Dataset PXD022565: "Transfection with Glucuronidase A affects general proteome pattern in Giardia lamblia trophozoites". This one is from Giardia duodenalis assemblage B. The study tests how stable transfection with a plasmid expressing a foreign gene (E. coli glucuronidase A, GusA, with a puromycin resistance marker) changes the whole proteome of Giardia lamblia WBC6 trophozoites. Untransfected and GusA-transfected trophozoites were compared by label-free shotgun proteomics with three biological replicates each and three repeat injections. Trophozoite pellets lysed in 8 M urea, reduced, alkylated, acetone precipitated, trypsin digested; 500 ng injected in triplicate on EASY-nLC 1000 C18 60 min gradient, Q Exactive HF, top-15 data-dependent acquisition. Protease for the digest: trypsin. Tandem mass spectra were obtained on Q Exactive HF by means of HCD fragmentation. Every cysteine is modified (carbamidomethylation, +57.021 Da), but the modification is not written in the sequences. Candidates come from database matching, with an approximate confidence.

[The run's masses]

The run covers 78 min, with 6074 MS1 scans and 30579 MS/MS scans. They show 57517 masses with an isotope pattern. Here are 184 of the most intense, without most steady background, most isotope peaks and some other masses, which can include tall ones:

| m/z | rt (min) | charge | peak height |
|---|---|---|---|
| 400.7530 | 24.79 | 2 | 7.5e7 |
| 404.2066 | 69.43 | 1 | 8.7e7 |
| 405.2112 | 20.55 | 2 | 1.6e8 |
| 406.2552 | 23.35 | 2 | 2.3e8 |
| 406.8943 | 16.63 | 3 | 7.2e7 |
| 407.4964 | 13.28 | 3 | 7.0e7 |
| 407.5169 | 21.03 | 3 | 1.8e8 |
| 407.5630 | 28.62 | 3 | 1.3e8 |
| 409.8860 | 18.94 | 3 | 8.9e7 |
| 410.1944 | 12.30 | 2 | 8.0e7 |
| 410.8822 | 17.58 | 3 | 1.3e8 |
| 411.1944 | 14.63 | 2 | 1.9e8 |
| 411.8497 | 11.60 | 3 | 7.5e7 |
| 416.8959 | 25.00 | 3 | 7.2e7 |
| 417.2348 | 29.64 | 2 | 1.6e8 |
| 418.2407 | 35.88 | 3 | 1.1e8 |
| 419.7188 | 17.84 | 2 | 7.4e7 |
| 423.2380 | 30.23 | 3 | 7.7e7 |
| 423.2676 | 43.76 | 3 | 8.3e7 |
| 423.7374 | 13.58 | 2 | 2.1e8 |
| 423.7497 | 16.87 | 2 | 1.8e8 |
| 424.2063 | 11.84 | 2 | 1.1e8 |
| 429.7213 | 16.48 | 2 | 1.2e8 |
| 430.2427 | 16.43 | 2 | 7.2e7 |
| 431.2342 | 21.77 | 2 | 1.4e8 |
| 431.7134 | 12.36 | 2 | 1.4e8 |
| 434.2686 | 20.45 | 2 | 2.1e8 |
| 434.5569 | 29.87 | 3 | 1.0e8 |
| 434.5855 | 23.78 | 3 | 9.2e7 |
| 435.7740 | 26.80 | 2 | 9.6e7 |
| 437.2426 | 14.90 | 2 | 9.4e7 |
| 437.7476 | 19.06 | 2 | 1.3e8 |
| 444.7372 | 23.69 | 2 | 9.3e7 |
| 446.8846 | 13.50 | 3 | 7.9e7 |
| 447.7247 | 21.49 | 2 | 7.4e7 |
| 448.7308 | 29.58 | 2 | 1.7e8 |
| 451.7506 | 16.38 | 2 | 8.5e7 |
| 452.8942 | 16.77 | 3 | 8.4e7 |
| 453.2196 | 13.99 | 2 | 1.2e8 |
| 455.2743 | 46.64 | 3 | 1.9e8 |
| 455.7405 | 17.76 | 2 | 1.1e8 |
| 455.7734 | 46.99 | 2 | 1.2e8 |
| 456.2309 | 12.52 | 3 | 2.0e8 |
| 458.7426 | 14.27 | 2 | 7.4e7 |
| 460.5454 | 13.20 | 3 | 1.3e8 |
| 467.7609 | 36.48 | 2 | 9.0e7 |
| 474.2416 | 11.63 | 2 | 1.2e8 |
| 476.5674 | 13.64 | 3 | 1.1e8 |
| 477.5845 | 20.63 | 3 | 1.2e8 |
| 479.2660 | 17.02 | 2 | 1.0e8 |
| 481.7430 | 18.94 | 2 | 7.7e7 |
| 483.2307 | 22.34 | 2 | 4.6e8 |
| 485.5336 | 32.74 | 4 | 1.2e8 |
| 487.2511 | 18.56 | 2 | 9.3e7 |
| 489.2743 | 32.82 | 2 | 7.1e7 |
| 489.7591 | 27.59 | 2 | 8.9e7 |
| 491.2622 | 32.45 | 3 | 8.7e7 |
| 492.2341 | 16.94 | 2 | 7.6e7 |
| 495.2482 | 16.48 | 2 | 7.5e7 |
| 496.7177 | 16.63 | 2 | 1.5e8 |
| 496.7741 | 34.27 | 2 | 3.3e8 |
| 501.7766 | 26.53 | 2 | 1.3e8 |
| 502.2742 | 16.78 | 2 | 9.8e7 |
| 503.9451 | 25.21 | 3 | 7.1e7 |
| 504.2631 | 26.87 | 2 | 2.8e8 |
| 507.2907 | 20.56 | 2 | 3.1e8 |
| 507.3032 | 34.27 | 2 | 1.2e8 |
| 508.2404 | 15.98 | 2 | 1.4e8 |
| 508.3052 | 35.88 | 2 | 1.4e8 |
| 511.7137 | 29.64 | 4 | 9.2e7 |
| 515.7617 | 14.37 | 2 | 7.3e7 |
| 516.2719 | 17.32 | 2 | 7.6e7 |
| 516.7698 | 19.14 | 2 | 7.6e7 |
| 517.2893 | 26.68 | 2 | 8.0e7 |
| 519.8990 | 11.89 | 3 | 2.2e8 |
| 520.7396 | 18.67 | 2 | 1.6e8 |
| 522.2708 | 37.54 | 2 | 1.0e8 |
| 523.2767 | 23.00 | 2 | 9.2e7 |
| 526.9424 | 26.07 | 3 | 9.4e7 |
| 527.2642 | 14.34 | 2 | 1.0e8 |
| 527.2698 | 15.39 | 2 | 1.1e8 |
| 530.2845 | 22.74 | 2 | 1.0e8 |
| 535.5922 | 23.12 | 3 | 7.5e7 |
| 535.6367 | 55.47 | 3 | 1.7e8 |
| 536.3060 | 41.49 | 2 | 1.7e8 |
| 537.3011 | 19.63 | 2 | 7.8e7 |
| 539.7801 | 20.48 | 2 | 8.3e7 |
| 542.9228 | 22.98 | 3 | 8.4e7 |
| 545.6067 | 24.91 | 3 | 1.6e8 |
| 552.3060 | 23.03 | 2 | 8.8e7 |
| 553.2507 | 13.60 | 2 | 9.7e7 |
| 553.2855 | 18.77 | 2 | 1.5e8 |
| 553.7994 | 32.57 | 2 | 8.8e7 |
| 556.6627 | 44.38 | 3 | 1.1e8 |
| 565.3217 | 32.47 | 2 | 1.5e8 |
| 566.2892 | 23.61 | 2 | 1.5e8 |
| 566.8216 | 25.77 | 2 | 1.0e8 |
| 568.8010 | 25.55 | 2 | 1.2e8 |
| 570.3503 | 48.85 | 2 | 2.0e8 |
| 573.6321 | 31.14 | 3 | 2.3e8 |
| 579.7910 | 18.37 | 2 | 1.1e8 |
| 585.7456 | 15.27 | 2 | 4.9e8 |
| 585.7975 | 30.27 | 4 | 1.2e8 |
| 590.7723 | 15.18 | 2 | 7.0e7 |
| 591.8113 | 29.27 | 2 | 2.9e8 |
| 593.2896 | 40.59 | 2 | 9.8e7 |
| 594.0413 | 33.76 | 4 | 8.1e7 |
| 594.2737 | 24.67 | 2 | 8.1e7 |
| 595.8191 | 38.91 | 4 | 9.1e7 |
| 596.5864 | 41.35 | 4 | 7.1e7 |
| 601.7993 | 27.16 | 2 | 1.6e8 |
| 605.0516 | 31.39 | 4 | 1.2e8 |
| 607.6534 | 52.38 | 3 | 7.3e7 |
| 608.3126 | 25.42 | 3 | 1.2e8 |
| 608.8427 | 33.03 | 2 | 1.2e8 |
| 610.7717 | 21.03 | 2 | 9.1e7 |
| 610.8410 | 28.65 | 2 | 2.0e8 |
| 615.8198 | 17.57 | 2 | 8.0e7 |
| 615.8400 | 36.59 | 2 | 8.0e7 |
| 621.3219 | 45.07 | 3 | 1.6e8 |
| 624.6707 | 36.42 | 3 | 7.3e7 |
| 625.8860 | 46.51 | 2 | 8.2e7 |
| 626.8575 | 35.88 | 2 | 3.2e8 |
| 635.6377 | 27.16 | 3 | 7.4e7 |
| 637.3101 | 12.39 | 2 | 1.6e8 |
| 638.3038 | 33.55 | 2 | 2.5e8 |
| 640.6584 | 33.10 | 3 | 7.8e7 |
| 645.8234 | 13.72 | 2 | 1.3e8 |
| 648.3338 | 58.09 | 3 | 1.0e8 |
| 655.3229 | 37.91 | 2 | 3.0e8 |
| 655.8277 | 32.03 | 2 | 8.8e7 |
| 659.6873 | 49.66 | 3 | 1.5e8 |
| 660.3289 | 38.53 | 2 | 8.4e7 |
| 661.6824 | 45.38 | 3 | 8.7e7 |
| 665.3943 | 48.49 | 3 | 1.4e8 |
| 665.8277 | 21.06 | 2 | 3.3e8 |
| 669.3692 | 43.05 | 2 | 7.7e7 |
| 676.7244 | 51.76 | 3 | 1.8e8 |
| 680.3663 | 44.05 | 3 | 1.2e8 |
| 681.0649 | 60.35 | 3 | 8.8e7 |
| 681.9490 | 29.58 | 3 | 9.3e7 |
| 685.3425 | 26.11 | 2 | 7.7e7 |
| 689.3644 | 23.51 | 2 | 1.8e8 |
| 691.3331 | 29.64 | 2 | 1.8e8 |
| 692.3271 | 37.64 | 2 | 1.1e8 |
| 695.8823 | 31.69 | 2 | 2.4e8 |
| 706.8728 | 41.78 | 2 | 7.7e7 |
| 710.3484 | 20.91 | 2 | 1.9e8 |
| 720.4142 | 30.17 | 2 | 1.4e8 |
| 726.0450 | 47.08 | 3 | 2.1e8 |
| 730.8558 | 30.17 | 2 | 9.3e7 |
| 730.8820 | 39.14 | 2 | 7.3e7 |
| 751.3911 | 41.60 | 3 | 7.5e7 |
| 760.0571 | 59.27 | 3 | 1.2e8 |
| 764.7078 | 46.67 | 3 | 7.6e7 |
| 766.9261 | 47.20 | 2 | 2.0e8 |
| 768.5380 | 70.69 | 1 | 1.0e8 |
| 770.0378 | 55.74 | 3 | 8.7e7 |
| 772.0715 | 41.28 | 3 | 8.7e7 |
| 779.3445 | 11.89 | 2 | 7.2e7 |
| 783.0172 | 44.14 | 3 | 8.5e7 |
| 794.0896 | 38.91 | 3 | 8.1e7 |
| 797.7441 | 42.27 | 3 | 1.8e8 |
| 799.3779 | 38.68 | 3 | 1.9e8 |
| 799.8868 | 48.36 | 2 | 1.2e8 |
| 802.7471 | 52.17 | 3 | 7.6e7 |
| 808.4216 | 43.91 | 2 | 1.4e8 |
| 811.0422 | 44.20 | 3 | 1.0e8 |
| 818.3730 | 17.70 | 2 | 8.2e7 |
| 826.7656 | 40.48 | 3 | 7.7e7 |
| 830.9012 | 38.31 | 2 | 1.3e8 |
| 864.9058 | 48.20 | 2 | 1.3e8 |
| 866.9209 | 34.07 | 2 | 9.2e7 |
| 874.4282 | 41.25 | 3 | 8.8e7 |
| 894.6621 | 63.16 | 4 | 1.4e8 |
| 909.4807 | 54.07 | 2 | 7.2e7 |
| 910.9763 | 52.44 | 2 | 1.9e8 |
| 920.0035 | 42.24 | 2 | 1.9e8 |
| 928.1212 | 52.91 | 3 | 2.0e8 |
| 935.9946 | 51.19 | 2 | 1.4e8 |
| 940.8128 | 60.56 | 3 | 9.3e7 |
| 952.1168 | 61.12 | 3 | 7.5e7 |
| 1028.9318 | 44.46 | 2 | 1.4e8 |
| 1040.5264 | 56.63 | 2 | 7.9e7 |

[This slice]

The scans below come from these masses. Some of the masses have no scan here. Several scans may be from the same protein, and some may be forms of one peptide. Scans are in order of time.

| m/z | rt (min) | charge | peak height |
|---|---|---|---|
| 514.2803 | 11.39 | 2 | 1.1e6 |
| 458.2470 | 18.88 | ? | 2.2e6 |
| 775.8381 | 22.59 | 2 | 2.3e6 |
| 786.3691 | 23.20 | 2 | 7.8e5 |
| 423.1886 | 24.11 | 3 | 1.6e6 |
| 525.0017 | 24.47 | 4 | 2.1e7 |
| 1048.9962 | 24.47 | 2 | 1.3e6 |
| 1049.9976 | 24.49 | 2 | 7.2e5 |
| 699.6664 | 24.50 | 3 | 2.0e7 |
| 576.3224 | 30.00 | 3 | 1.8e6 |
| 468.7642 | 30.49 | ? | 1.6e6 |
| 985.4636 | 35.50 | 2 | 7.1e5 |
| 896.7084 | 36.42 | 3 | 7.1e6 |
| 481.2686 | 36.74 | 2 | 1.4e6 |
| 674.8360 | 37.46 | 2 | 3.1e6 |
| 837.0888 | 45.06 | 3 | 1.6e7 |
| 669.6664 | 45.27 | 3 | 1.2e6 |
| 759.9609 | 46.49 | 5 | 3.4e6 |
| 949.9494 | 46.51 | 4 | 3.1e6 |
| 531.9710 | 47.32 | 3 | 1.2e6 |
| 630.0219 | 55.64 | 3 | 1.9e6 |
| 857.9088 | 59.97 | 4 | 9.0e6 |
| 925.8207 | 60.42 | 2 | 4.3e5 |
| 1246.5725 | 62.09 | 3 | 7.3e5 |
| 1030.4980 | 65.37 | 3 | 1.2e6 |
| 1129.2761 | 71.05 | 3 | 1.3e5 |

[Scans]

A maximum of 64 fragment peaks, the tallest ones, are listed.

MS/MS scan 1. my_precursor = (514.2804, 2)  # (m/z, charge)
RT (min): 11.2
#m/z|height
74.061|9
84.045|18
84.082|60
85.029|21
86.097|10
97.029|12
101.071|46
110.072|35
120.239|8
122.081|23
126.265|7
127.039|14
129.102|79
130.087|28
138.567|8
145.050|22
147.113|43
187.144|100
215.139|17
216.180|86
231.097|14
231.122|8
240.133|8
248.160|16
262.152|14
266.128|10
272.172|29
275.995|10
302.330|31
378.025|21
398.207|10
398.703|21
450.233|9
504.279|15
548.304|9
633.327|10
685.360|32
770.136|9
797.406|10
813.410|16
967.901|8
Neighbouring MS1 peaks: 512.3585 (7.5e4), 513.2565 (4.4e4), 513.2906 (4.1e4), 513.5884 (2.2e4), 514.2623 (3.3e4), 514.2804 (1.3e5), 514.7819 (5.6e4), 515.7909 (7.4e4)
Suggested sequence: TLQHQTATK
Certainty: high
Assignments: 74.061: a1; 84.045: imm Q-NH3; 84.082: imm K-NH3; 86.097: imm L/I; 101.071: imm Q; 110.072: imm H; 129.102: y1-H2O; 130.087: y1-NH3; 147.113: y1; 187.144: a2; 215.139: b2; 248.160: y2; 398.207: y7-H2O^2+; 398.703: y7-NH3^2+; 548.304: y5; 685.360: y6; 813.410: y7

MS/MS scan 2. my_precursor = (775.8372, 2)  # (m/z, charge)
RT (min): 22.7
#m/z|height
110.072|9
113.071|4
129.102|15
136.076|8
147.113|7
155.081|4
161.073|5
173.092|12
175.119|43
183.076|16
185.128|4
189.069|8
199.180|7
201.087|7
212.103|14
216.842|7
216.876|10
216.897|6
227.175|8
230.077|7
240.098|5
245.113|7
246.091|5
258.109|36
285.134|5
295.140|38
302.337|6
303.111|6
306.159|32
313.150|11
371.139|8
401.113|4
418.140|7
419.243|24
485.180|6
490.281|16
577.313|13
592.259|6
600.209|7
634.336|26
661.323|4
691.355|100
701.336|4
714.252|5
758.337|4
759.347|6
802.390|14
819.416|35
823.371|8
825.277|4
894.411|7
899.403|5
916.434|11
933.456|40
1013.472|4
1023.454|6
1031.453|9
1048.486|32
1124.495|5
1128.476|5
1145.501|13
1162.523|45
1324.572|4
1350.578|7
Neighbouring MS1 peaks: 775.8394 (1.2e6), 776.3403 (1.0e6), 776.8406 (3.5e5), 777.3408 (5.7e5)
Suggested sequence: EAGMNDNQGGSALMR
Certainty: high
Protein: Protein 21.1 (QR46_3828, A0A132NQA0)
Assignments: 161.073: internal-GM-CO; 173.092: a2; 175.119: y1; 183.076: b2-H2O; 185.128: internal-AL; 189.069: internal-GM; 201.087: b2; 230.077: internal-ND; 240.098: b3-H2O; 246.091: internal-MN; 258.109: b3; 303.111: internal-GMN; 306.159: y2; 371.139: b4-H2O; 418.140: internal-GMND; 419.243: y3; 485.180: b5-H2O; 490.281: y4; 577.313: y5; 600.209: b6-H2O; 634.336: y6; 691.355: y7; 714.252: b7-H2O; 802.390: y8-NH3; 819.416: y8; 916.434: y9-NH3; 933.456: y9; 1031.453: y10-NH3; 1048.486: y10; 1145.501: y11-NH3; 1162.523: y11; 1350.578: y13

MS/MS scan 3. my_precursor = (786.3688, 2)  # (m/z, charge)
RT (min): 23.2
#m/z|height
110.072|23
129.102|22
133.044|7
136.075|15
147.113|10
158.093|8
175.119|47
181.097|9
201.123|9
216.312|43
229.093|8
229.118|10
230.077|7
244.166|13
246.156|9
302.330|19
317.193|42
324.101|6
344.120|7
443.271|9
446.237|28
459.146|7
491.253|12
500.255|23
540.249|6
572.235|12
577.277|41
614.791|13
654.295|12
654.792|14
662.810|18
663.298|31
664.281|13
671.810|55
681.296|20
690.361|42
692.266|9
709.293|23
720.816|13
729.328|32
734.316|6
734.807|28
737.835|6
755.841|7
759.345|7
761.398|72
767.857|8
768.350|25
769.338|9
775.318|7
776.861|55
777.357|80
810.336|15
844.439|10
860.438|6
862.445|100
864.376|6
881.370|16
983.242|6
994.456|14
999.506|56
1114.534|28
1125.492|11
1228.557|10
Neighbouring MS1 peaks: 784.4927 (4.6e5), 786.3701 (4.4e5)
Suggested sequence: LDNNDHTALMEAAR isolated at M+1
Certainty: high
Protein: Protein 21.1 (QR46_3828, A0A132NQA0)
Assignments: 110.072: imm H; 158.093: y1-NH3; 175.119: y1; 201.123: a2; 229.093: internal-NN; 229.118: b2; 230.077: internal-DN; 246.156: y2; 317.193: y3; 344.120: internal-DNN; 446.237: y4; 459.146: internal-DNND; 491.253: y9-H2O^2+; 500.255: y9^2+; 572.235: b5; 577.277: y5; 614.791: y11^2+; 654.295: b12-H2O^2+; 654.792: b12-H2O^2+ M+1; 662.810: y12-H2O^2+; 663.298: b12^2+; 671.810: y12^2+; 681.296: a6; 690.361: y6; 692.266: b6-NH3; 709.293: b6; 720.816: y13-NH3^2+; 729.328: y13^2+; 761.398: y7; 776.861: precursor-H2O^2+; 777.357: precursor-NH3^2+; 810.336: b7; 844.439: y8-H2O; 862.445: y8; 881.370: b8; 994.456: b9; 999.506: y9; 1114.534: y10; 1125.492: b10; 1228.557: y11

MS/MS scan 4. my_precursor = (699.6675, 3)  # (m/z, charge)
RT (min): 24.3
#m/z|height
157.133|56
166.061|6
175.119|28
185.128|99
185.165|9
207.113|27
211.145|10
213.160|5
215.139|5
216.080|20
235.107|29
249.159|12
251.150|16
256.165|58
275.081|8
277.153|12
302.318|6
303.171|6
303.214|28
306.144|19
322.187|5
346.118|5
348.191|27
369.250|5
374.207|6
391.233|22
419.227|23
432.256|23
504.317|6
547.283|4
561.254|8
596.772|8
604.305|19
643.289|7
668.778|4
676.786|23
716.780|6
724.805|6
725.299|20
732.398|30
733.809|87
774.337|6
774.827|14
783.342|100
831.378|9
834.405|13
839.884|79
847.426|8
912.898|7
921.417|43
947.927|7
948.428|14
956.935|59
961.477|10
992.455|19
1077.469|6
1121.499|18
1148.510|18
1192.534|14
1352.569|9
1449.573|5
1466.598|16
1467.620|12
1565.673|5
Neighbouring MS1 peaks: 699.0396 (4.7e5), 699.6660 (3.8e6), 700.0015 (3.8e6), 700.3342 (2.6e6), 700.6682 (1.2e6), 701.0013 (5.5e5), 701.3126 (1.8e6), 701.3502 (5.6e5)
Suggested sequence: LAAYLVNCACNDKGDEKR
Certainty: high
Assignments: 157.133: a2; 175.119: y1; 185.128: b2; 185.165: internal-LV-CO; 207.113: internal-AY-CO; 213.160: internal-LV; 235.107: internal-AY; 249.159: internal-YL-CO; 256.165: b3; 275.081: internal-NC; 277.153: internal-YL; 303.214: y2; 306.144: internal-AAY; 346.118: internal-NCA; 348.191: internal-AYL; 391.233: a4; 419.227: b4; 432.256: y3; 547.283: y4; 561.254: y9^2+; 596.772: y10^2+; 604.305: y5; 676.786: y11^2+; 724.805: y12-H2O^2+; 725.299: y12-NH3^2+; 732.398: y6; 733.809: y12^2+; 774.337: y13-H2O^2+; 774.827: y13-NH3^2+; 783.342: y13^2+; 831.378: y14-NH3^2+; 839.884: y14^2+; 847.426: y7; 912.898: y15-NH3^2+; 921.417: y15^2+; 947.927: y16-H2O^2+; 948.428: y16-NH3^2+; 956.935: y16^2+; 961.477: y8; 992.455: y17^2+; 1121.499: y9; 1192.534: y10; 1352.569: y11; 1449.573: y12-NH3; 1466.598: y12; 1565.673: y13

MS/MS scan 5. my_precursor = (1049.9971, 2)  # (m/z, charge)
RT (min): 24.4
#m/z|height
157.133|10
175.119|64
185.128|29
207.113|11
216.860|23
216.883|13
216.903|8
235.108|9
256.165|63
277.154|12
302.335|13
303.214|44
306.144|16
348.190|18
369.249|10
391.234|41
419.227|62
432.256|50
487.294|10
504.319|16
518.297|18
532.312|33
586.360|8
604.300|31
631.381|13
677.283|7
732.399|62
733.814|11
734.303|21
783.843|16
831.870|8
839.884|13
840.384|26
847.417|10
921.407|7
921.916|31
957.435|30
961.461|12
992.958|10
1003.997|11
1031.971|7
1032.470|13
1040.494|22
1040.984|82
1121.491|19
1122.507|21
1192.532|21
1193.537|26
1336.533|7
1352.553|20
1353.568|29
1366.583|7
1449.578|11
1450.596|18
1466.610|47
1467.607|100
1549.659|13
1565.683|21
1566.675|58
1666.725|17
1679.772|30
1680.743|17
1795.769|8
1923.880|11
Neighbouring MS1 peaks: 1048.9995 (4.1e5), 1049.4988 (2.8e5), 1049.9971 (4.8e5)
Suggested sequence: LAAYLVN[Deamidated]CACNDKGDEKR isolated at M+1
Certainty: low
Alternatives: LAAYLVNCACNDKGDEKR isolated at M+2 [very low]
Assignments for the leading candidate: 157.133: a2; 175.119: y1; 185.128: b2; 207.113: internal-AY-CO; 235.108: internal-AY; 256.165: b3; 277.154: internal-YL; 303.214: y2; 306.144: internal-AAY; 348.190: internal-AYL; 391.234: a4; 419.227: b4; 432.256: y3; 504.319: a5; 532.312: b5; 604.300: y5; 631.381: b6; 732.399: y6; 734.303: y12^2+; 783.843: y13^2+; 831.870: y14-NH3^2+; 840.384: y14^2+; 847.417: y7; 921.916: y15^2+; 957.435: y16^2+; 961.461: y8; 992.958: y17^2+; 1040.494: precursor-H2O^2+; 1040.984: precursor-NH3^2+; 1121.491: y9; 1192.532: y10; 1193.537: y10 M+1; 1352.553: y11; 1366.583: b12; 1449.578: y12-H2O; 1450.596: y12-NH3; 1467.607: y12; 1549.659: y13-NH3; 1566.675: y13; 1666.725: b15; 1679.772: y14; 1795.769: b16; 1923.880: b17

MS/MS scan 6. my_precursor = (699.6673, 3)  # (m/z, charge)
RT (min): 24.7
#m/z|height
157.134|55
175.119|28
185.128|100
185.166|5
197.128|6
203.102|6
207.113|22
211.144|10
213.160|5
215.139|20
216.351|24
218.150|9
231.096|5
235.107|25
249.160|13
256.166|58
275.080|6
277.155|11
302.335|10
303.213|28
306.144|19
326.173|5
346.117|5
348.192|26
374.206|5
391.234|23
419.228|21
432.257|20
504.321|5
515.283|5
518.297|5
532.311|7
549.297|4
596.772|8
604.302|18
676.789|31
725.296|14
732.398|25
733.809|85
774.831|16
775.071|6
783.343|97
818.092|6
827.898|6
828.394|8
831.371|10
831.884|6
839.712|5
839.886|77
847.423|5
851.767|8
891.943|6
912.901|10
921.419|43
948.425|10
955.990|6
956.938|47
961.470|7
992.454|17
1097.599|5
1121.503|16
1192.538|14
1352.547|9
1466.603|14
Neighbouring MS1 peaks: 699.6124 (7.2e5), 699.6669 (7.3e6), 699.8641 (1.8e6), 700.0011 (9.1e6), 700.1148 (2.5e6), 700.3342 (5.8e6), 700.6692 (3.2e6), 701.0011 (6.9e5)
Same precursor as scan 4 and at about the same time. Recurring here: that scan's y11^2+, y12, y12^2+, y13^2+, y14^2+, y15^2+, y16^2+ and y17^2+.
Suggested sequence: LAAYLVNCACNDKGDEKR
Certainty: high
Assignments: 157.134: a2; 175.119: y1; 185.128: b2; 185.166: internal-LV-CO; 207.113: internal-AY-CO; 213.160: internal-LV; 235.107: internal-AY; 249.160: internal-YL-CO; 256.166: b3; 275.080: internal-NC; 277.155: internal-YL; 303.213: y2; 306.144: internal-AAY; 346.117: internal-NCA; 348.192: internal-AYL; 391.234: a4; 419.228: b4; 432.257: y3; 504.321: a5; 532.311: b5; 596.772: y10^2+; 604.302: y5; 676.789: y11^2+; 725.296: y12-NH3^2+; 732.398: y6; 733.809: y12^2+; 774.831: y13-NH3^2+; 783.343: y13^2+; 831.371: y14-NH3^2+; 839.886: y14^2+; 847.423: y7; 912.901: y15-NH3^2+; 921.419: y15^2+; 948.425: y16-NH3^2+; 956.938: y16^2+; 961.470: y8; 992.454: y17^2+; 1121.503: y9; 1192.538: y10; 1466.603: y12

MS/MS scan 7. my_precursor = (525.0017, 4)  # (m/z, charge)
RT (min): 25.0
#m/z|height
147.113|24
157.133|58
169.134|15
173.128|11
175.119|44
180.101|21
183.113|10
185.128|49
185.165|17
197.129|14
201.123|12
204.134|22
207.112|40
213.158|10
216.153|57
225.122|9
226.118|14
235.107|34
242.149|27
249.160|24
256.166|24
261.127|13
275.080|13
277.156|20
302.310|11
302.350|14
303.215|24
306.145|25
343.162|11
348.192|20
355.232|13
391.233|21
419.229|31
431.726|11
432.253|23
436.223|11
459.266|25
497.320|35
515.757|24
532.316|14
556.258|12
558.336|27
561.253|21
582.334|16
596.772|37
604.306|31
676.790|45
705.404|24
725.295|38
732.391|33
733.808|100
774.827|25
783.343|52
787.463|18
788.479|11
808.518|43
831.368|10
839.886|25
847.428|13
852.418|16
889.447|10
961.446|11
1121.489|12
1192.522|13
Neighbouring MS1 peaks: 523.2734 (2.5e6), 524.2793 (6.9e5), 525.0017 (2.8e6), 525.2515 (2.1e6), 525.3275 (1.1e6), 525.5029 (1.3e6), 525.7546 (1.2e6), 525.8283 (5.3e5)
The same neutral mass as scan 6, in a different charge state and at about the same time. Shared peaks include that scan's y6, y7, y9, y10^2+, y11^2+, y12^2+, y13^2+ and y14^2+.
Suggested sequence: LAAYLVNCACNDKGDEKR
Certainty: high
Assignments: 157.133: a2; 175.119: y1; 185.128: b2; 185.165: internal-LV-CO; 207.112: internal-AY-CO; 213.158: internal-LV; 235.107: internal-AY; 249.160: internal-YL-CO; 256.166: b3; 275.080: internal-NC; 277.156: internal-YL; 303.215: y2; 306.145: internal-AAY; 348.192: internal-AYL; 391.233: a4; 419.229: b4; 432.253: y3; 532.316: b5; 561.253: y9^2+; 596.772: y10^2+; 604.306: y5; 676.790: y11^2+; 725.295: y12-NH3^2+; 732.391: y6; 733.808: y12^2+; 774.827: y13-NH3^2+; 783.343: y13^2+; 831.368: y14-NH3^2+; 839.886: y14^2+; 847.428: y7; 1121.489: y9

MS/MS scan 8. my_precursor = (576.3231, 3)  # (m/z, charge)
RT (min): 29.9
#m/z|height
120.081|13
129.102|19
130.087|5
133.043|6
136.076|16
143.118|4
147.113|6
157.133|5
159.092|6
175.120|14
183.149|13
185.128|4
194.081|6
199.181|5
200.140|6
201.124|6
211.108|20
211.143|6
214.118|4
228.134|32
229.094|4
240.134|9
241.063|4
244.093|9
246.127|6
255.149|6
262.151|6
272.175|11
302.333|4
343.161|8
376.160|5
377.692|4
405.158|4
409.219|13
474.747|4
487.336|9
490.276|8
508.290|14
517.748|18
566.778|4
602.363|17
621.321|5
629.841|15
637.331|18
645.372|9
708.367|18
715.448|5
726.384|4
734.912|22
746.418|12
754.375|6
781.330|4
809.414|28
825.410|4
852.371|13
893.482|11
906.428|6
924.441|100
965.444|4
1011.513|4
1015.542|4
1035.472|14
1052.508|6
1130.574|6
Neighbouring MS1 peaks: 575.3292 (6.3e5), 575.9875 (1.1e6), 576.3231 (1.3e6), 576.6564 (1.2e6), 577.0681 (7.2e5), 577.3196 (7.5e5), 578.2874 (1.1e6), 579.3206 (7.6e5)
Suggested sequence: GSIPIKDANDLDAIRK isolated at M+1
Certainty: high
Assignments: 129.102: y1-H2O; 130.087: y1-NH3; 147.113: y1; 200.140: y3-NH3^2+; 240.134: b3-H2O; 487.336: y4; 490.276: y13^3+; 602.363: y5; 629.841: y11^2+; 715.448: y6; 734.912: y13^2+; 1011.513: b10; 1130.574: y10

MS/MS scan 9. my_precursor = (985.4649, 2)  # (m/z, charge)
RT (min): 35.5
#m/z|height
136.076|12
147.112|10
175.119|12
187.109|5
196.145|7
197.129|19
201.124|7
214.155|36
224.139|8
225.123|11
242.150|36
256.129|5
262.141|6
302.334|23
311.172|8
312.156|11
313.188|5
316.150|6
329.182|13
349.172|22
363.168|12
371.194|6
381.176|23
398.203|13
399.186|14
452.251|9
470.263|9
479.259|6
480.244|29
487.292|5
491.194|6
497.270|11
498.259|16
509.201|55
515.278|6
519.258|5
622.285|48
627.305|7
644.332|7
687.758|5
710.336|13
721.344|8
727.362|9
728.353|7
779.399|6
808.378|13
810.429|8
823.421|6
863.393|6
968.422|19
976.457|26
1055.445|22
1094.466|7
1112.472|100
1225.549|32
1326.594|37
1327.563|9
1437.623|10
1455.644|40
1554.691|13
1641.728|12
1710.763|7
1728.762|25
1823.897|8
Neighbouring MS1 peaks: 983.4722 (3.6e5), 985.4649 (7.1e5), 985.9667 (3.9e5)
Suggested sequence: QLSSVETLGSCSVICSDK
Certainty: high
Assignments: 147.112: y1; 187.109: internal-SV; 201.124: internal-LS; 214.155: a2; 224.139: b2-H2O; 225.123: b2-NH3; 242.150: b2; 262.141: y2; 311.172: b3-H2O; 312.156: b3-NH3; 316.150: internal-SVE; 329.182: b3; 349.172: y3; 398.203: b4-H2O; 399.186: b4-NH3; 491.194: y4-H2O; 497.270: b5-H2O; 498.259: b5-NH3; 509.201: y4; 515.278: b5; 622.285: y5; 627.305: b6-NH3; 644.332: b6; 721.344: y6; 727.362: b7-H2O; 728.353: b7-NH3; 808.378: y7; 968.422: y8; 976.457: precursor-H2O^2+; 1055.445: y9; 1094.466: y10-H2O; 1112.472: y10; 1225.549: y11; 1326.594: y12; 1437.623: y13-H2O; 1455.644: y13; 1554.691: y14; 1641.728: y15; 1710.763: y16-H2O; 1728.762: y16

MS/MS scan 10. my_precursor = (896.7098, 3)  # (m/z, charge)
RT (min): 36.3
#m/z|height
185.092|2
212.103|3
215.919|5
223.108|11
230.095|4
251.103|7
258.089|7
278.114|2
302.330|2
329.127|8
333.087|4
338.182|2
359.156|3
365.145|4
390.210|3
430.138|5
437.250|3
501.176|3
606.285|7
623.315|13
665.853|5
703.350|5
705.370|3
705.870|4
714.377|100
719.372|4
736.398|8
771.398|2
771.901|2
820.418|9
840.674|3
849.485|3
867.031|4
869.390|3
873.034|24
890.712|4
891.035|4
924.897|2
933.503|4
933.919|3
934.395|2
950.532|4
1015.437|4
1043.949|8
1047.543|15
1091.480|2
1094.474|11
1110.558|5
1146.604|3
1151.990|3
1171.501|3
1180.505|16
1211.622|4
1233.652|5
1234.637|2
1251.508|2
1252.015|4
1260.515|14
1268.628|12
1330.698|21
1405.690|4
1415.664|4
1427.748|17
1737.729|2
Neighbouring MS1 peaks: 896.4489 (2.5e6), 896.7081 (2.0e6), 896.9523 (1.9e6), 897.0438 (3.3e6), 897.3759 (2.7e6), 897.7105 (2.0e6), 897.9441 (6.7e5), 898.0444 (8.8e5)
Suggested sequence: APCGDTGYECGDHGTCTLIGEVYR
Certainty: high
Assignments: 329.127: b3; 333.087: internal-CGD; 338.182: y2; 430.138: internal-PCGD; 437.250: y3; 501.176: b5; 606.285: y5-NH3; 623.315: y5; 703.350: y12^2+; 719.372: y6-NH3; 736.398: y6; 840.674: y22^3+; 849.485: y7; 869.390: y15^2+; 873.034: y23^3+; 890.712: precursor-H2O^3+; 891.035: precursor-NH3^3+; 924.897: y16-H2O^2+; 933.503: y8-NH3; 933.919: y16^2+; 950.532: y8; 1015.437: y17^2+; 1043.949: y18^2+; 1094.474: y19^2+; 1110.558: y9; 1151.990: y20^2+; 1171.501: y21-H2O^2+; 1180.505: y21^2+; 1211.622: y10; 1251.508: y22-H2O^2+; 1252.015: y22-NH3^2+; 1260.515: y22^2+; 1268.628: y11; 1405.690: y12

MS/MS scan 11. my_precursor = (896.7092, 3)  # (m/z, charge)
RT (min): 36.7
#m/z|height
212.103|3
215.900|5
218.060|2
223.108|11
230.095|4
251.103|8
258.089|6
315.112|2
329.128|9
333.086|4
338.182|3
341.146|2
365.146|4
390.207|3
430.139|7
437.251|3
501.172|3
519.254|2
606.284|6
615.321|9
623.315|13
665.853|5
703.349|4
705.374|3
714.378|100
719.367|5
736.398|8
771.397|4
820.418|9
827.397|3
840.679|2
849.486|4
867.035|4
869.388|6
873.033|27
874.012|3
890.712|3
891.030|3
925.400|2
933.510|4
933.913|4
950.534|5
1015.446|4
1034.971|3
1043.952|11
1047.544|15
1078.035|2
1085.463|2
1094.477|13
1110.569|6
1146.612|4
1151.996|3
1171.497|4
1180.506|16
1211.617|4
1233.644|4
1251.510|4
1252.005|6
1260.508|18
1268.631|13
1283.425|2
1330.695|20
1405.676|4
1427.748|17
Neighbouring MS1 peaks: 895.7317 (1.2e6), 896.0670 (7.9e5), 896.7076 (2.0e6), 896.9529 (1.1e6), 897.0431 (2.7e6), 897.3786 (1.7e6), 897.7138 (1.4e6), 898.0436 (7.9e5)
Same precursor as scan 10 and at about the same time. Recurring here: scan 10's y17^2+, y18^2+, y19^2+, y20^2+, y21^2+, y22^2+, y22^3+ and y23^3+.
Suggested sequence: APCGDTGYECGDHGTCTLIGEVYR
Certainty: high
Assignments: 315.112: internal-PCG; 329.128: b3; 333.086: internal-CGD; 338.182: y2; 430.139: internal-PCGD; 437.251: y3; 501.172: b5; 606.284: y5-NH3; 623.315: y5; 703.349: y12^2+; 719.367: y6-NH3; 736.398: y6; 840.679: y22^3+; 849.486: y7; 869.388: y15^2+; 873.033: y23^3+; 890.712: precursor-H2O^3+; 891.030: precursor-NH3^3+; 925.400: y16-NH3^2+; 933.510: y8-NH3; 933.913: y16^2+; 950.534: y8; 1015.446: y17^2+; 1043.952: y18^2+; 1085.463: y19-H2O^2+; 1094.477: y19^2+; 1110.569: y9; 1151.996: y20^2+; 1171.497: y21-H2O^2+; 1180.506: y21^2+; 1211.617: y10; 1251.510: y22-H2O^2+; 1252.005: y22-NH3^2+; 1260.508: y22^2+; 1268.631: y11; 1283.425: b12; 1405.676: y12

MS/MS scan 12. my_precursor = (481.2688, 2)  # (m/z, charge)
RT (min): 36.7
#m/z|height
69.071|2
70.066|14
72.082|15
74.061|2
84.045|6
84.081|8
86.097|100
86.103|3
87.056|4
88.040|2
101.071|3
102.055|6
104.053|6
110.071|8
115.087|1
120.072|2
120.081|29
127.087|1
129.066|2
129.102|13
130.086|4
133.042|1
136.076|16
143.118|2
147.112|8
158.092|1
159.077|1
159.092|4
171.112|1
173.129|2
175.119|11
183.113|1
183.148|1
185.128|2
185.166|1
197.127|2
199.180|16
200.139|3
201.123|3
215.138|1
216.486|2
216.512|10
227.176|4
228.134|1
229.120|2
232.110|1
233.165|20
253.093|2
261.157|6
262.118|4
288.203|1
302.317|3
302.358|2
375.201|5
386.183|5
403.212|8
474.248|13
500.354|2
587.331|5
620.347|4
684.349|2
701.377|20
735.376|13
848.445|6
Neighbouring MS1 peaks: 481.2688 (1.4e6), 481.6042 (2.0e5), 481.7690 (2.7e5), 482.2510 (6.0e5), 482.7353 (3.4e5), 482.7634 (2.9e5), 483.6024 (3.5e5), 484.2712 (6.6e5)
Suggested sequence: IFNIAPMR
Certainty: high
Assignments: 70.066: imm P; 86.097: imm L/I; 87.056: imm N; 104.053: imm M; 120.081: imm F; 158.092: y1-NH3; 175.119: y1; 185.128: internal-IA; 200.139: internal-NI-CO; 228.134: internal-NI; 233.165: a2; 261.157: b2; 262.118: internal-FN; 375.201: b3; 386.183: y3-NH3; 403.212: y3; 474.248: y4; 587.331: y5; 684.349: y6-NH3; 701.377: y6; 848.445: y7

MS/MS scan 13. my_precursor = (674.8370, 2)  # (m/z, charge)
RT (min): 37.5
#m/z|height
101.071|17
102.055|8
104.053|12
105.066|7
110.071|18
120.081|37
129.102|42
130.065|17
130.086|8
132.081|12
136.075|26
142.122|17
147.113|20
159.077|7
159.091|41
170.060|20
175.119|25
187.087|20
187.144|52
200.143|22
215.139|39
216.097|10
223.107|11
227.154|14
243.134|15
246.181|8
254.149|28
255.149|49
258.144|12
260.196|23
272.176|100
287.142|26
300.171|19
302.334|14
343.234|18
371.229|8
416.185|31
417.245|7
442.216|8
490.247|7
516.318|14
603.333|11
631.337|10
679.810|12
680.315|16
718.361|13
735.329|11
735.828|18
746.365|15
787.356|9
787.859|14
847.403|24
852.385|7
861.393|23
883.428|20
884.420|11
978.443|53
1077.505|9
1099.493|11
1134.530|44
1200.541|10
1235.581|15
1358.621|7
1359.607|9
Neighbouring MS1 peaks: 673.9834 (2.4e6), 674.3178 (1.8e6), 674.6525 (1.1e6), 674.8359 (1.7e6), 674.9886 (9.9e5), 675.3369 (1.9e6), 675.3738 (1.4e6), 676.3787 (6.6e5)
Suggested sequence: ITGVMEDLDEVK
Certainty: high
Protein: Protein 21.1 (QR46_3828, A0A132NQA0)
Assignments: 102.055: imm E; 104.053: imm M; 129.102: y1-H2O; 130.086: y1-NH3; 147.113: y1; 187.144: a2; 215.139: b2; 246.181: y2; 254.149: b3-H2O; 258.144: internal-TGV; 343.234: a4; 371.229: b4; 490.247: y4; 603.333: y5; 718.361: y6; 847.403: y7; 978.443: y8; 1077.505: y9; 1134.530: y10; 1235.581: y11
Probable second peptide in the scan: WIFSQGTTSEHDDVIER (3+), giving 175.119: y1; 300.171: b2; 417.245: y3; 631.337: y5; 746.365: y6; 883.428: y7; 1099.493: y9; 1200.541: y10; 1358.621: y12

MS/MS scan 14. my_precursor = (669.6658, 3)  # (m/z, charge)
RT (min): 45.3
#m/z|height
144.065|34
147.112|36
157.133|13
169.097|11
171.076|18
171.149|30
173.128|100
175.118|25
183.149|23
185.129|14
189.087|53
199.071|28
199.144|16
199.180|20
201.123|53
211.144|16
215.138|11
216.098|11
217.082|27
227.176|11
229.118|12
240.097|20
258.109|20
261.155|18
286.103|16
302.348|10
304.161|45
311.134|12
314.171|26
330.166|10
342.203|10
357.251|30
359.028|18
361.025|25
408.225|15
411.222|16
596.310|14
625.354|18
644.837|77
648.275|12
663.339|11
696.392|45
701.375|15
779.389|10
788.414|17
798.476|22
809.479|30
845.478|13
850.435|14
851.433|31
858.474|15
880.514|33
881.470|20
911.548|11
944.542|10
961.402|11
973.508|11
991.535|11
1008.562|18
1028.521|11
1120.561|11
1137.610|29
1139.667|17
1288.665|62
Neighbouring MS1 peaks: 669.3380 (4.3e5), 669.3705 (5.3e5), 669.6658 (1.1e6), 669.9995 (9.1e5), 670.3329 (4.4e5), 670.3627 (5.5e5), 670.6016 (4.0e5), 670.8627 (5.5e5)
Suggested sequence: DTSGASSLPAFDHSLLFNK
Certainty: high
Assignments: 147.112: y1; 189.087: a2; 199.071: b2-H2O; 216.098: internal-SGA; 217.082: b2; 261.155: y2; 286.103: b3-H2O; 408.225: y3; 596.310: y10^2+; 644.837: y11^2+; 701.375: y12^2+; 788.414: y14^2+; 858.474: y7; 973.508: y8; 1288.665: y11

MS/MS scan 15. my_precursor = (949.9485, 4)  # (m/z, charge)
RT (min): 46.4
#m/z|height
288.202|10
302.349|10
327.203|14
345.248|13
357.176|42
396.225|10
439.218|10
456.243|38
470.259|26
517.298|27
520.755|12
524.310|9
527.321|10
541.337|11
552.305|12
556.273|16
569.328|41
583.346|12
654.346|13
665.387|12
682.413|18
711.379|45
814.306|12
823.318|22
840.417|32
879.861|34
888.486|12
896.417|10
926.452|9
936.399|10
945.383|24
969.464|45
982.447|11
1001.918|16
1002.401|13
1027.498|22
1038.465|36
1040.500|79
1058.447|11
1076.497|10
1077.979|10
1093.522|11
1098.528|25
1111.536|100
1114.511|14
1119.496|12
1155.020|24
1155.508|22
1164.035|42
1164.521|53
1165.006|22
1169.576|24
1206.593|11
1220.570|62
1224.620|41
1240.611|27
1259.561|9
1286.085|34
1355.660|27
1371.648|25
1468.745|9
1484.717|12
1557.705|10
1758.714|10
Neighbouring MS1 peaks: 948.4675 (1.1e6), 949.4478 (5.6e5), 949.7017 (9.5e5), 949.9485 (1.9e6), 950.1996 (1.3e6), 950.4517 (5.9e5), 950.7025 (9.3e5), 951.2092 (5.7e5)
Suggested sequence: LVNELLPHEACYQDHDGYTALMIAAEEGHGDVVK isolated at M+2
Certainty: high
Protein: Protein 21.1 (QR46_3828, A0A132NQA0)
Assignments: 327.203: b3; 345.248: y3; 357.176: internal-NEL; 439.218: b4-NH3; 456.243: b4; 470.259: internal-NELL; 517.298: y5; 520.755: y10^2+; 541.337: a5; 552.305: b5-NH3; 556.273: y11^2+; 569.328: b5; 665.387: b6-NH3; 682.413: b6; 711.379: y7; 840.417: y8; 896.417: y32^4+; 969.464: y9; 1038.465: y28^3+; 1040.500: y10; 1077.979: b18^2+; 1111.536: y11; 1114.511: y21^2+; 1119.496: b19-H2O^2+; 1155.020: b20-H2O^2+; 1155.508: b20-NH3^2+; 1220.570: b21^2+; 1224.620: y12; 1286.085: b22^2+; 1355.660: y13; 1468.745: y14

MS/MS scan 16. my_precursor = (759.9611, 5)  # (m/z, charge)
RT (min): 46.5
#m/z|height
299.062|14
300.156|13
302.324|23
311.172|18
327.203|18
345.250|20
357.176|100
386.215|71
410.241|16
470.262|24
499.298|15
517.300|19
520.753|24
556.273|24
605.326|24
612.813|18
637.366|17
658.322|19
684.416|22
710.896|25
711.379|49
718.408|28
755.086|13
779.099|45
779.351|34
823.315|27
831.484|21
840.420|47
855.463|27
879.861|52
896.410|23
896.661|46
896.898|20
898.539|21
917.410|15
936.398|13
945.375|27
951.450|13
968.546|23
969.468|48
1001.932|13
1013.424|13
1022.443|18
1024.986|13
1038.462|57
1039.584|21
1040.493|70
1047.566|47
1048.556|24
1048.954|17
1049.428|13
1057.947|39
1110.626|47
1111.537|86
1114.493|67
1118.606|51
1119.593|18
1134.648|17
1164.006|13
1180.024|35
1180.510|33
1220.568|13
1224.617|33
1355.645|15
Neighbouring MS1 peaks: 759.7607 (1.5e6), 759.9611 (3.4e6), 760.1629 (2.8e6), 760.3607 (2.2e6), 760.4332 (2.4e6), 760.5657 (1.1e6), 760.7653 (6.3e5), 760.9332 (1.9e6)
Suggested sequence: LVNELLPHEACYQDHDGYTALMIAAEEGHGDVVK isolated at M+1
Certainty: fairly high
Protein: Protein 21.1 (QR46_3828, A0A132NQA0)
Assignments: 327.203: b3; 345.250: y3; 357.176: internal-NEL; 470.262: internal-NELL; 517.300: y5; 520.753: y10^2+; 556.273: y11^2+; 612.813: y12^2+; 711.379: y7; 840.420: y8; 917.410: y25^3+; 951.450: y9-H2O; 969.468: y9; 1038.462: y28^3+; 1040.493: y10; 1111.537: y11; 1164.006: b20^2+; 1220.568: b21^2+; 1224.617: y12; 1355.645: y13

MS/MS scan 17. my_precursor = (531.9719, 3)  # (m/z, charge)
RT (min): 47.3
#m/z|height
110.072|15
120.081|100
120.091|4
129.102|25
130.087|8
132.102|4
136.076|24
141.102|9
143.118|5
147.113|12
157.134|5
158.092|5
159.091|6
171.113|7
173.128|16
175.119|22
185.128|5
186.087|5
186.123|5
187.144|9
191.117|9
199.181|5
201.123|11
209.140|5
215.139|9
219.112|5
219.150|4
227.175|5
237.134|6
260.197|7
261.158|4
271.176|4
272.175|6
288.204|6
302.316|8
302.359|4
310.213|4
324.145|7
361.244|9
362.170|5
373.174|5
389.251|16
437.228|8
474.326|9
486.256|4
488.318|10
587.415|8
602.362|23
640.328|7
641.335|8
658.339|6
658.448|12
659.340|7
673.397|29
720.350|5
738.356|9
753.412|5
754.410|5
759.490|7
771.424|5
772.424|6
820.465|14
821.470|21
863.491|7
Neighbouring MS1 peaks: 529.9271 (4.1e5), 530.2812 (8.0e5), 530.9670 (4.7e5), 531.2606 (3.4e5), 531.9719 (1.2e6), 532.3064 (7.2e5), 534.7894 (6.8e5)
Suggested sequence: IWHVDSPTALLTLK
Certainty: high
Assignments: 110.072: imm H; 129.102: y1-H2O; 130.087: y1-NH3; 147.113: y1; 159.091: imm W; 260.197: y2; 272.175: a2; 361.244: y3; 437.228: b3; 474.326: y4; 587.415: y5; 658.448: y6; 720.350: b6-H2O; 738.356: b6; 759.490: y7
Probable second peptide in the scan: DKELATIFANVTIR (3+), giving 175.119: y1; 288.204: y2; 373.174: b3; 389.251: y3; 486.256: b4; 488.318: y4; 602.362: y5; 658.339: b6; 673.397: y6; 771.424: b7; 820.465: y7

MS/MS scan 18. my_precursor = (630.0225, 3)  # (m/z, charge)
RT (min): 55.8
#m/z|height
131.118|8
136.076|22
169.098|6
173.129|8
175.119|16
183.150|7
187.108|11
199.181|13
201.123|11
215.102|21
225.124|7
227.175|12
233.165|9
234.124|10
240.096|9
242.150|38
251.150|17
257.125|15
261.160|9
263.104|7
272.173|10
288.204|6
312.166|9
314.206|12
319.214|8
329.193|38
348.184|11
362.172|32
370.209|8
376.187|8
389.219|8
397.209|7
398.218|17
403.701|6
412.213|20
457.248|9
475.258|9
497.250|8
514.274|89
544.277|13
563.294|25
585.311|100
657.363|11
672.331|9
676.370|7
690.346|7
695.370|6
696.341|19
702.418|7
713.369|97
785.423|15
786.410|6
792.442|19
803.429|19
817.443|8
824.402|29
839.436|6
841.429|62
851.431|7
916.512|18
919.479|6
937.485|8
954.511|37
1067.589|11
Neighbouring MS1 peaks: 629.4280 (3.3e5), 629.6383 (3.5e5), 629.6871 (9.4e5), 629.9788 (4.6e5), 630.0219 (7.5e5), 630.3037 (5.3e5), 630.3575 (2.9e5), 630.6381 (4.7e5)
Suggested sequence: SSLAIILHNVYIPFSGR isolated at M+1
Certainty: low
Assignments: 136.076: imm Y; 175.119: y1; 563.294: y5; 676.370: y6; 702.418: b13-H2O^2+; 839.436: y7

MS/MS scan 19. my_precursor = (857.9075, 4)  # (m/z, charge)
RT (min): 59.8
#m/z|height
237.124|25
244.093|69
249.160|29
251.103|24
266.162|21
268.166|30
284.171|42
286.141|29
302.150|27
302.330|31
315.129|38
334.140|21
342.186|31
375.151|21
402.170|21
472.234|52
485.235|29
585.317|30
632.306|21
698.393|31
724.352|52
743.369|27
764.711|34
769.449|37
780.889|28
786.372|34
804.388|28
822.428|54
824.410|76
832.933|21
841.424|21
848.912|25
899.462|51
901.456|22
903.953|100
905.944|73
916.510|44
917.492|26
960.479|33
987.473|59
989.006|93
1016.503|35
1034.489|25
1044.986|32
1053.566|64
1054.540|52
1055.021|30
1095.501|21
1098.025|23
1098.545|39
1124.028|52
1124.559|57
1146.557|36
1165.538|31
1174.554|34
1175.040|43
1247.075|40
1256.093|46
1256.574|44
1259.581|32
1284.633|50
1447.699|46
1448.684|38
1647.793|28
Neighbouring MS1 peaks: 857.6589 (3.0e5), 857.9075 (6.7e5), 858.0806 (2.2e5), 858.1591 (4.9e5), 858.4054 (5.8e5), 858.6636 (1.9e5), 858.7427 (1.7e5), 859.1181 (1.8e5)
Suggested sequence: unknown
Seems to contain ions of: GIDQAFATIYTGTDYYSLYCAHFALLGMHK (4+), giving 284.171: y2; 286.141: b3; 472.234: y4; 485.235: b5; 585.317: y5; 632.306: b6; 804.388: b8; 916.510: y8; 1053.566: y9; 1284.633: y11; 1447.699: y12

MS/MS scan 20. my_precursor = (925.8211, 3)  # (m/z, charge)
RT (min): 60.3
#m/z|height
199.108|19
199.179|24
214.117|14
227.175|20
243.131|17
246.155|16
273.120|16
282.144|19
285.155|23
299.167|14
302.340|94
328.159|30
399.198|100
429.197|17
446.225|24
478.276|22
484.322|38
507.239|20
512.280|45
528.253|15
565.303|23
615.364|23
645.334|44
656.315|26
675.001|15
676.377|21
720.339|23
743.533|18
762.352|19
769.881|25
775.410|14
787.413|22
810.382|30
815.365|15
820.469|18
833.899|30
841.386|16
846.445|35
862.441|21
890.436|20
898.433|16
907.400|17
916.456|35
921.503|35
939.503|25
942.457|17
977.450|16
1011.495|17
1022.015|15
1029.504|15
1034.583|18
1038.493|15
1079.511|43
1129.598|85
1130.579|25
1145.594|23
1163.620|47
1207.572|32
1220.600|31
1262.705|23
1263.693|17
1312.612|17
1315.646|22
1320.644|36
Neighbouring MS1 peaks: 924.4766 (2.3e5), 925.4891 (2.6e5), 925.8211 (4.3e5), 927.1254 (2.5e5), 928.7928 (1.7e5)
Suggested sequence: no peptide assigned

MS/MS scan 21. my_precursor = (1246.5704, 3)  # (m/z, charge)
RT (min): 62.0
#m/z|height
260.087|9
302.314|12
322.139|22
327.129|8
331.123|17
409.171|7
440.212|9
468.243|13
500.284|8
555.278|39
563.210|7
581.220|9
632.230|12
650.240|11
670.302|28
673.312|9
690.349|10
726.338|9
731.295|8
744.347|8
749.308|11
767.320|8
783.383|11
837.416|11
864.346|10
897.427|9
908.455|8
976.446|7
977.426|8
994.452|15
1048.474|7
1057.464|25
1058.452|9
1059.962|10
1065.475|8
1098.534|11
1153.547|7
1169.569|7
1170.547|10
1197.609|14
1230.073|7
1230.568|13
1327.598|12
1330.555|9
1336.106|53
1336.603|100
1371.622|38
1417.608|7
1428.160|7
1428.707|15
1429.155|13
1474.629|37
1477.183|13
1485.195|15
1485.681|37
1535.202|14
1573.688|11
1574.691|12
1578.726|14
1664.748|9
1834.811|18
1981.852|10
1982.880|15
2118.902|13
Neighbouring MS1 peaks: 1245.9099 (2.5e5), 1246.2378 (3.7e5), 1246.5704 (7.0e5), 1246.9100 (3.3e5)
Suggested sequence: SYASGDSVNLAPDN[Deamidated]ILHFGGFVGSCICNIDSSFSK isolated at M+1
Certainty: low
Alternatives: SYASGDSVNLAPDNILHFGGFVGSCICNIDSSFSK isolated at M+2 [low]
Assignments for the leading candidate: 260.087: internal-SGD; 322.139: b3; 331.123: internal-ASGD; 409.171: b4; 440.212: y8-H2O^2+; 468.243: y4; 555.278: y5; 563.210: b6-H2O; 581.220: b6; 650.240: b7-H2O; 670.302: y6; 749.308: b8-H2O; 767.320: b8; 783.383: y7; 864.346: b9-NH3; 897.427: y8; 976.446: b10-H2O; 977.426: b10-NH3; 994.452: b10; 1048.474: b11-NH3; 1057.464: y9; 1059.962: y19^2+; 1065.475: b11; 1170.547: y10; 1230.568: y22^2+; 1327.598: y24-H2O^2+; 1330.555: y11; 1336.603: y24^2+; 1417.608: y12; 1474.629: y13; 1477.183: y27-NH3^2+; 1485.681: y27^2+; 1535.202: y28^2+; 1573.688: y14; 1574.691: y14 M+1; 1578.726: y29^2+; 1664.748: y31^2+; 1834.811: y17; 1981.852: y18; 2118.902: y19

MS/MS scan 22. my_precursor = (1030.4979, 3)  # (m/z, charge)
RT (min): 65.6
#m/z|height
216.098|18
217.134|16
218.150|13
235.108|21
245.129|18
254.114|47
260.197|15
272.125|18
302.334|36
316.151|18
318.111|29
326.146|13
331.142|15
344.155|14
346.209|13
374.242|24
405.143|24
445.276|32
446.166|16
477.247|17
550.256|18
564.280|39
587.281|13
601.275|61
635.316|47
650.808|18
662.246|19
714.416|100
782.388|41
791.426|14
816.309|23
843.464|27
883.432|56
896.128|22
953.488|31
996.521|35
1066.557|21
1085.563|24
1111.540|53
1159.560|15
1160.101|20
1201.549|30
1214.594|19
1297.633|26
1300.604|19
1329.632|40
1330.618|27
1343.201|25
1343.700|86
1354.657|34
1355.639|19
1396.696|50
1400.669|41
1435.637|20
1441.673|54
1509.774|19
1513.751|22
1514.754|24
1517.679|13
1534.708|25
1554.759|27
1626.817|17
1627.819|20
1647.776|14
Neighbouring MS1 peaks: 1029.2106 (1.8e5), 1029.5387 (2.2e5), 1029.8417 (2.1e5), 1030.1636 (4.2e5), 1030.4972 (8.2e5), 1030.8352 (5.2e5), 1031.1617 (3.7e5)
Suggested sequence: SFPFMFHLGQNEVISGWDLTFASMQAK isolated at M+1
Certainty: high
Assignments: 218.150: y2; 235.108: b2; 331.142: internal-SGW; 346.209: y3; 446.166: internal-SGWD; 477.247: y4; 564.280: y5; 635.316: y6; 782.388: y7; 883.432: y8; 996.521: y9; 1111.540: y10; 1297.633: y11; 1354.657: y12; 1435.637: b12; 1441.673: y13; 1517.679: b13-NH3; 1534.708: b13; 1554.759: y14; 1647.776: b14

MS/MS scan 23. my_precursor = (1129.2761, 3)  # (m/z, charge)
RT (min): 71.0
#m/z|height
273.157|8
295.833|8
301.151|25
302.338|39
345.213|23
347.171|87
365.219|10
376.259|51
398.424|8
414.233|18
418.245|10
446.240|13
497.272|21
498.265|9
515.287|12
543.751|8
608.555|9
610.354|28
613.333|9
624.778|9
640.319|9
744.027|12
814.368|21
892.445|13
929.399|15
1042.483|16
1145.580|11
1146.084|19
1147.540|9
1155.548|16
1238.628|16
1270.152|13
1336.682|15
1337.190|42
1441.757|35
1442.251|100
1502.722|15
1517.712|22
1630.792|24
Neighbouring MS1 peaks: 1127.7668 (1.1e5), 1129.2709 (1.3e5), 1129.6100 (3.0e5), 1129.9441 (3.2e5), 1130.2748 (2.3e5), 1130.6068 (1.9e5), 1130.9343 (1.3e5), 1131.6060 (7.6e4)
Suggested sequence: no reliable match

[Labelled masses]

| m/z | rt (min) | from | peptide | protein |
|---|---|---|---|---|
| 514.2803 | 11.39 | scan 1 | TLQHQTATK | - |
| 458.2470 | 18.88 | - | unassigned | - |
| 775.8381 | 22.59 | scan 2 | EAGMNDNQGGSALMR | Protein 21.1 (A0A132NQA0) |
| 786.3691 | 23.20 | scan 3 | LDNNDHTALMEAAR isolated at M+1 | Protein 21.1 (A0A132NQA0) |
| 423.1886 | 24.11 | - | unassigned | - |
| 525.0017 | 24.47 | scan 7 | LAAYLVNCACNDKGDEKR | - |
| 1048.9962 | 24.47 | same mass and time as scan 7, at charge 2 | LAAYLVNCACNDKGDEKR | - |
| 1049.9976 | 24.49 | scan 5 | LAAYLVN[Deamidated]CACNDKGDEKR isolated at M+1 (uncertain) | - |
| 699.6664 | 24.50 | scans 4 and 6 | LAAYLVNCACNDKGDEKR | - |
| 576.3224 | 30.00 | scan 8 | GSIPIKDANDLDAIRK isolated at M+1 | - |
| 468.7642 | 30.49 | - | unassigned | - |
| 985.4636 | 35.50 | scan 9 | QLSSVETLGSCSVICSDK | - |
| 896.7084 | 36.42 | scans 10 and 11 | APCGDTGYECGDHGTCTLIGEVYR | - |
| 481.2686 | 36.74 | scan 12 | IFNIAPMR | - |
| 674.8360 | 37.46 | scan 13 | ITGVMEDLDEVK | Protein 21.1 (A0A132NQA0) |
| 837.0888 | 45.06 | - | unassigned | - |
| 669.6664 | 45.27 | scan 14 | DTSGASSLPAFDHSLLFNK | - |
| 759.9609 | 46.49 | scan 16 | LVNELLPHEACYQDHDGYTALMIAAEEGHGDVVK isolated at M+1 | Protein 21.1 (A0A132NQA0) |
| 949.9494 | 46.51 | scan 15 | LVNELLPHEACYQDHDGYTALMIAAEEGHGDVVK isolated at M+2 | Protein 21.1 (A0A132NQA0) |
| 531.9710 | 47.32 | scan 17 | IWHVDSPTALLTLK | - |
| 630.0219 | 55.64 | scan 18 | SSLAIILHNVYIPFSGR isolated at M+1 (uncertain) | - |
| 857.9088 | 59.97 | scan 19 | unassigned | - |
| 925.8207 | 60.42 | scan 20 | unassigned | - |
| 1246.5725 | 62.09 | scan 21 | SYASGDSVNLAPDN[Deamidated]ILHFGGFVGSCICNIDSSFSK isolated at M+1 (uncertain) | - |
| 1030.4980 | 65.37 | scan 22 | SFPFMFHLGQNEVISGWDLTFASMQAK isolated at M+1 | - |
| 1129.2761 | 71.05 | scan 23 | unassigned | - |

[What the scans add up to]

- Scans 2, 3, 13, 15 and 16: 4 peptides of Protein 21.1 (QR46_3828, A0A132NQA0). These scans cover residues 228-239, 459-472, 540-573 and 579-593 of its 735 residues.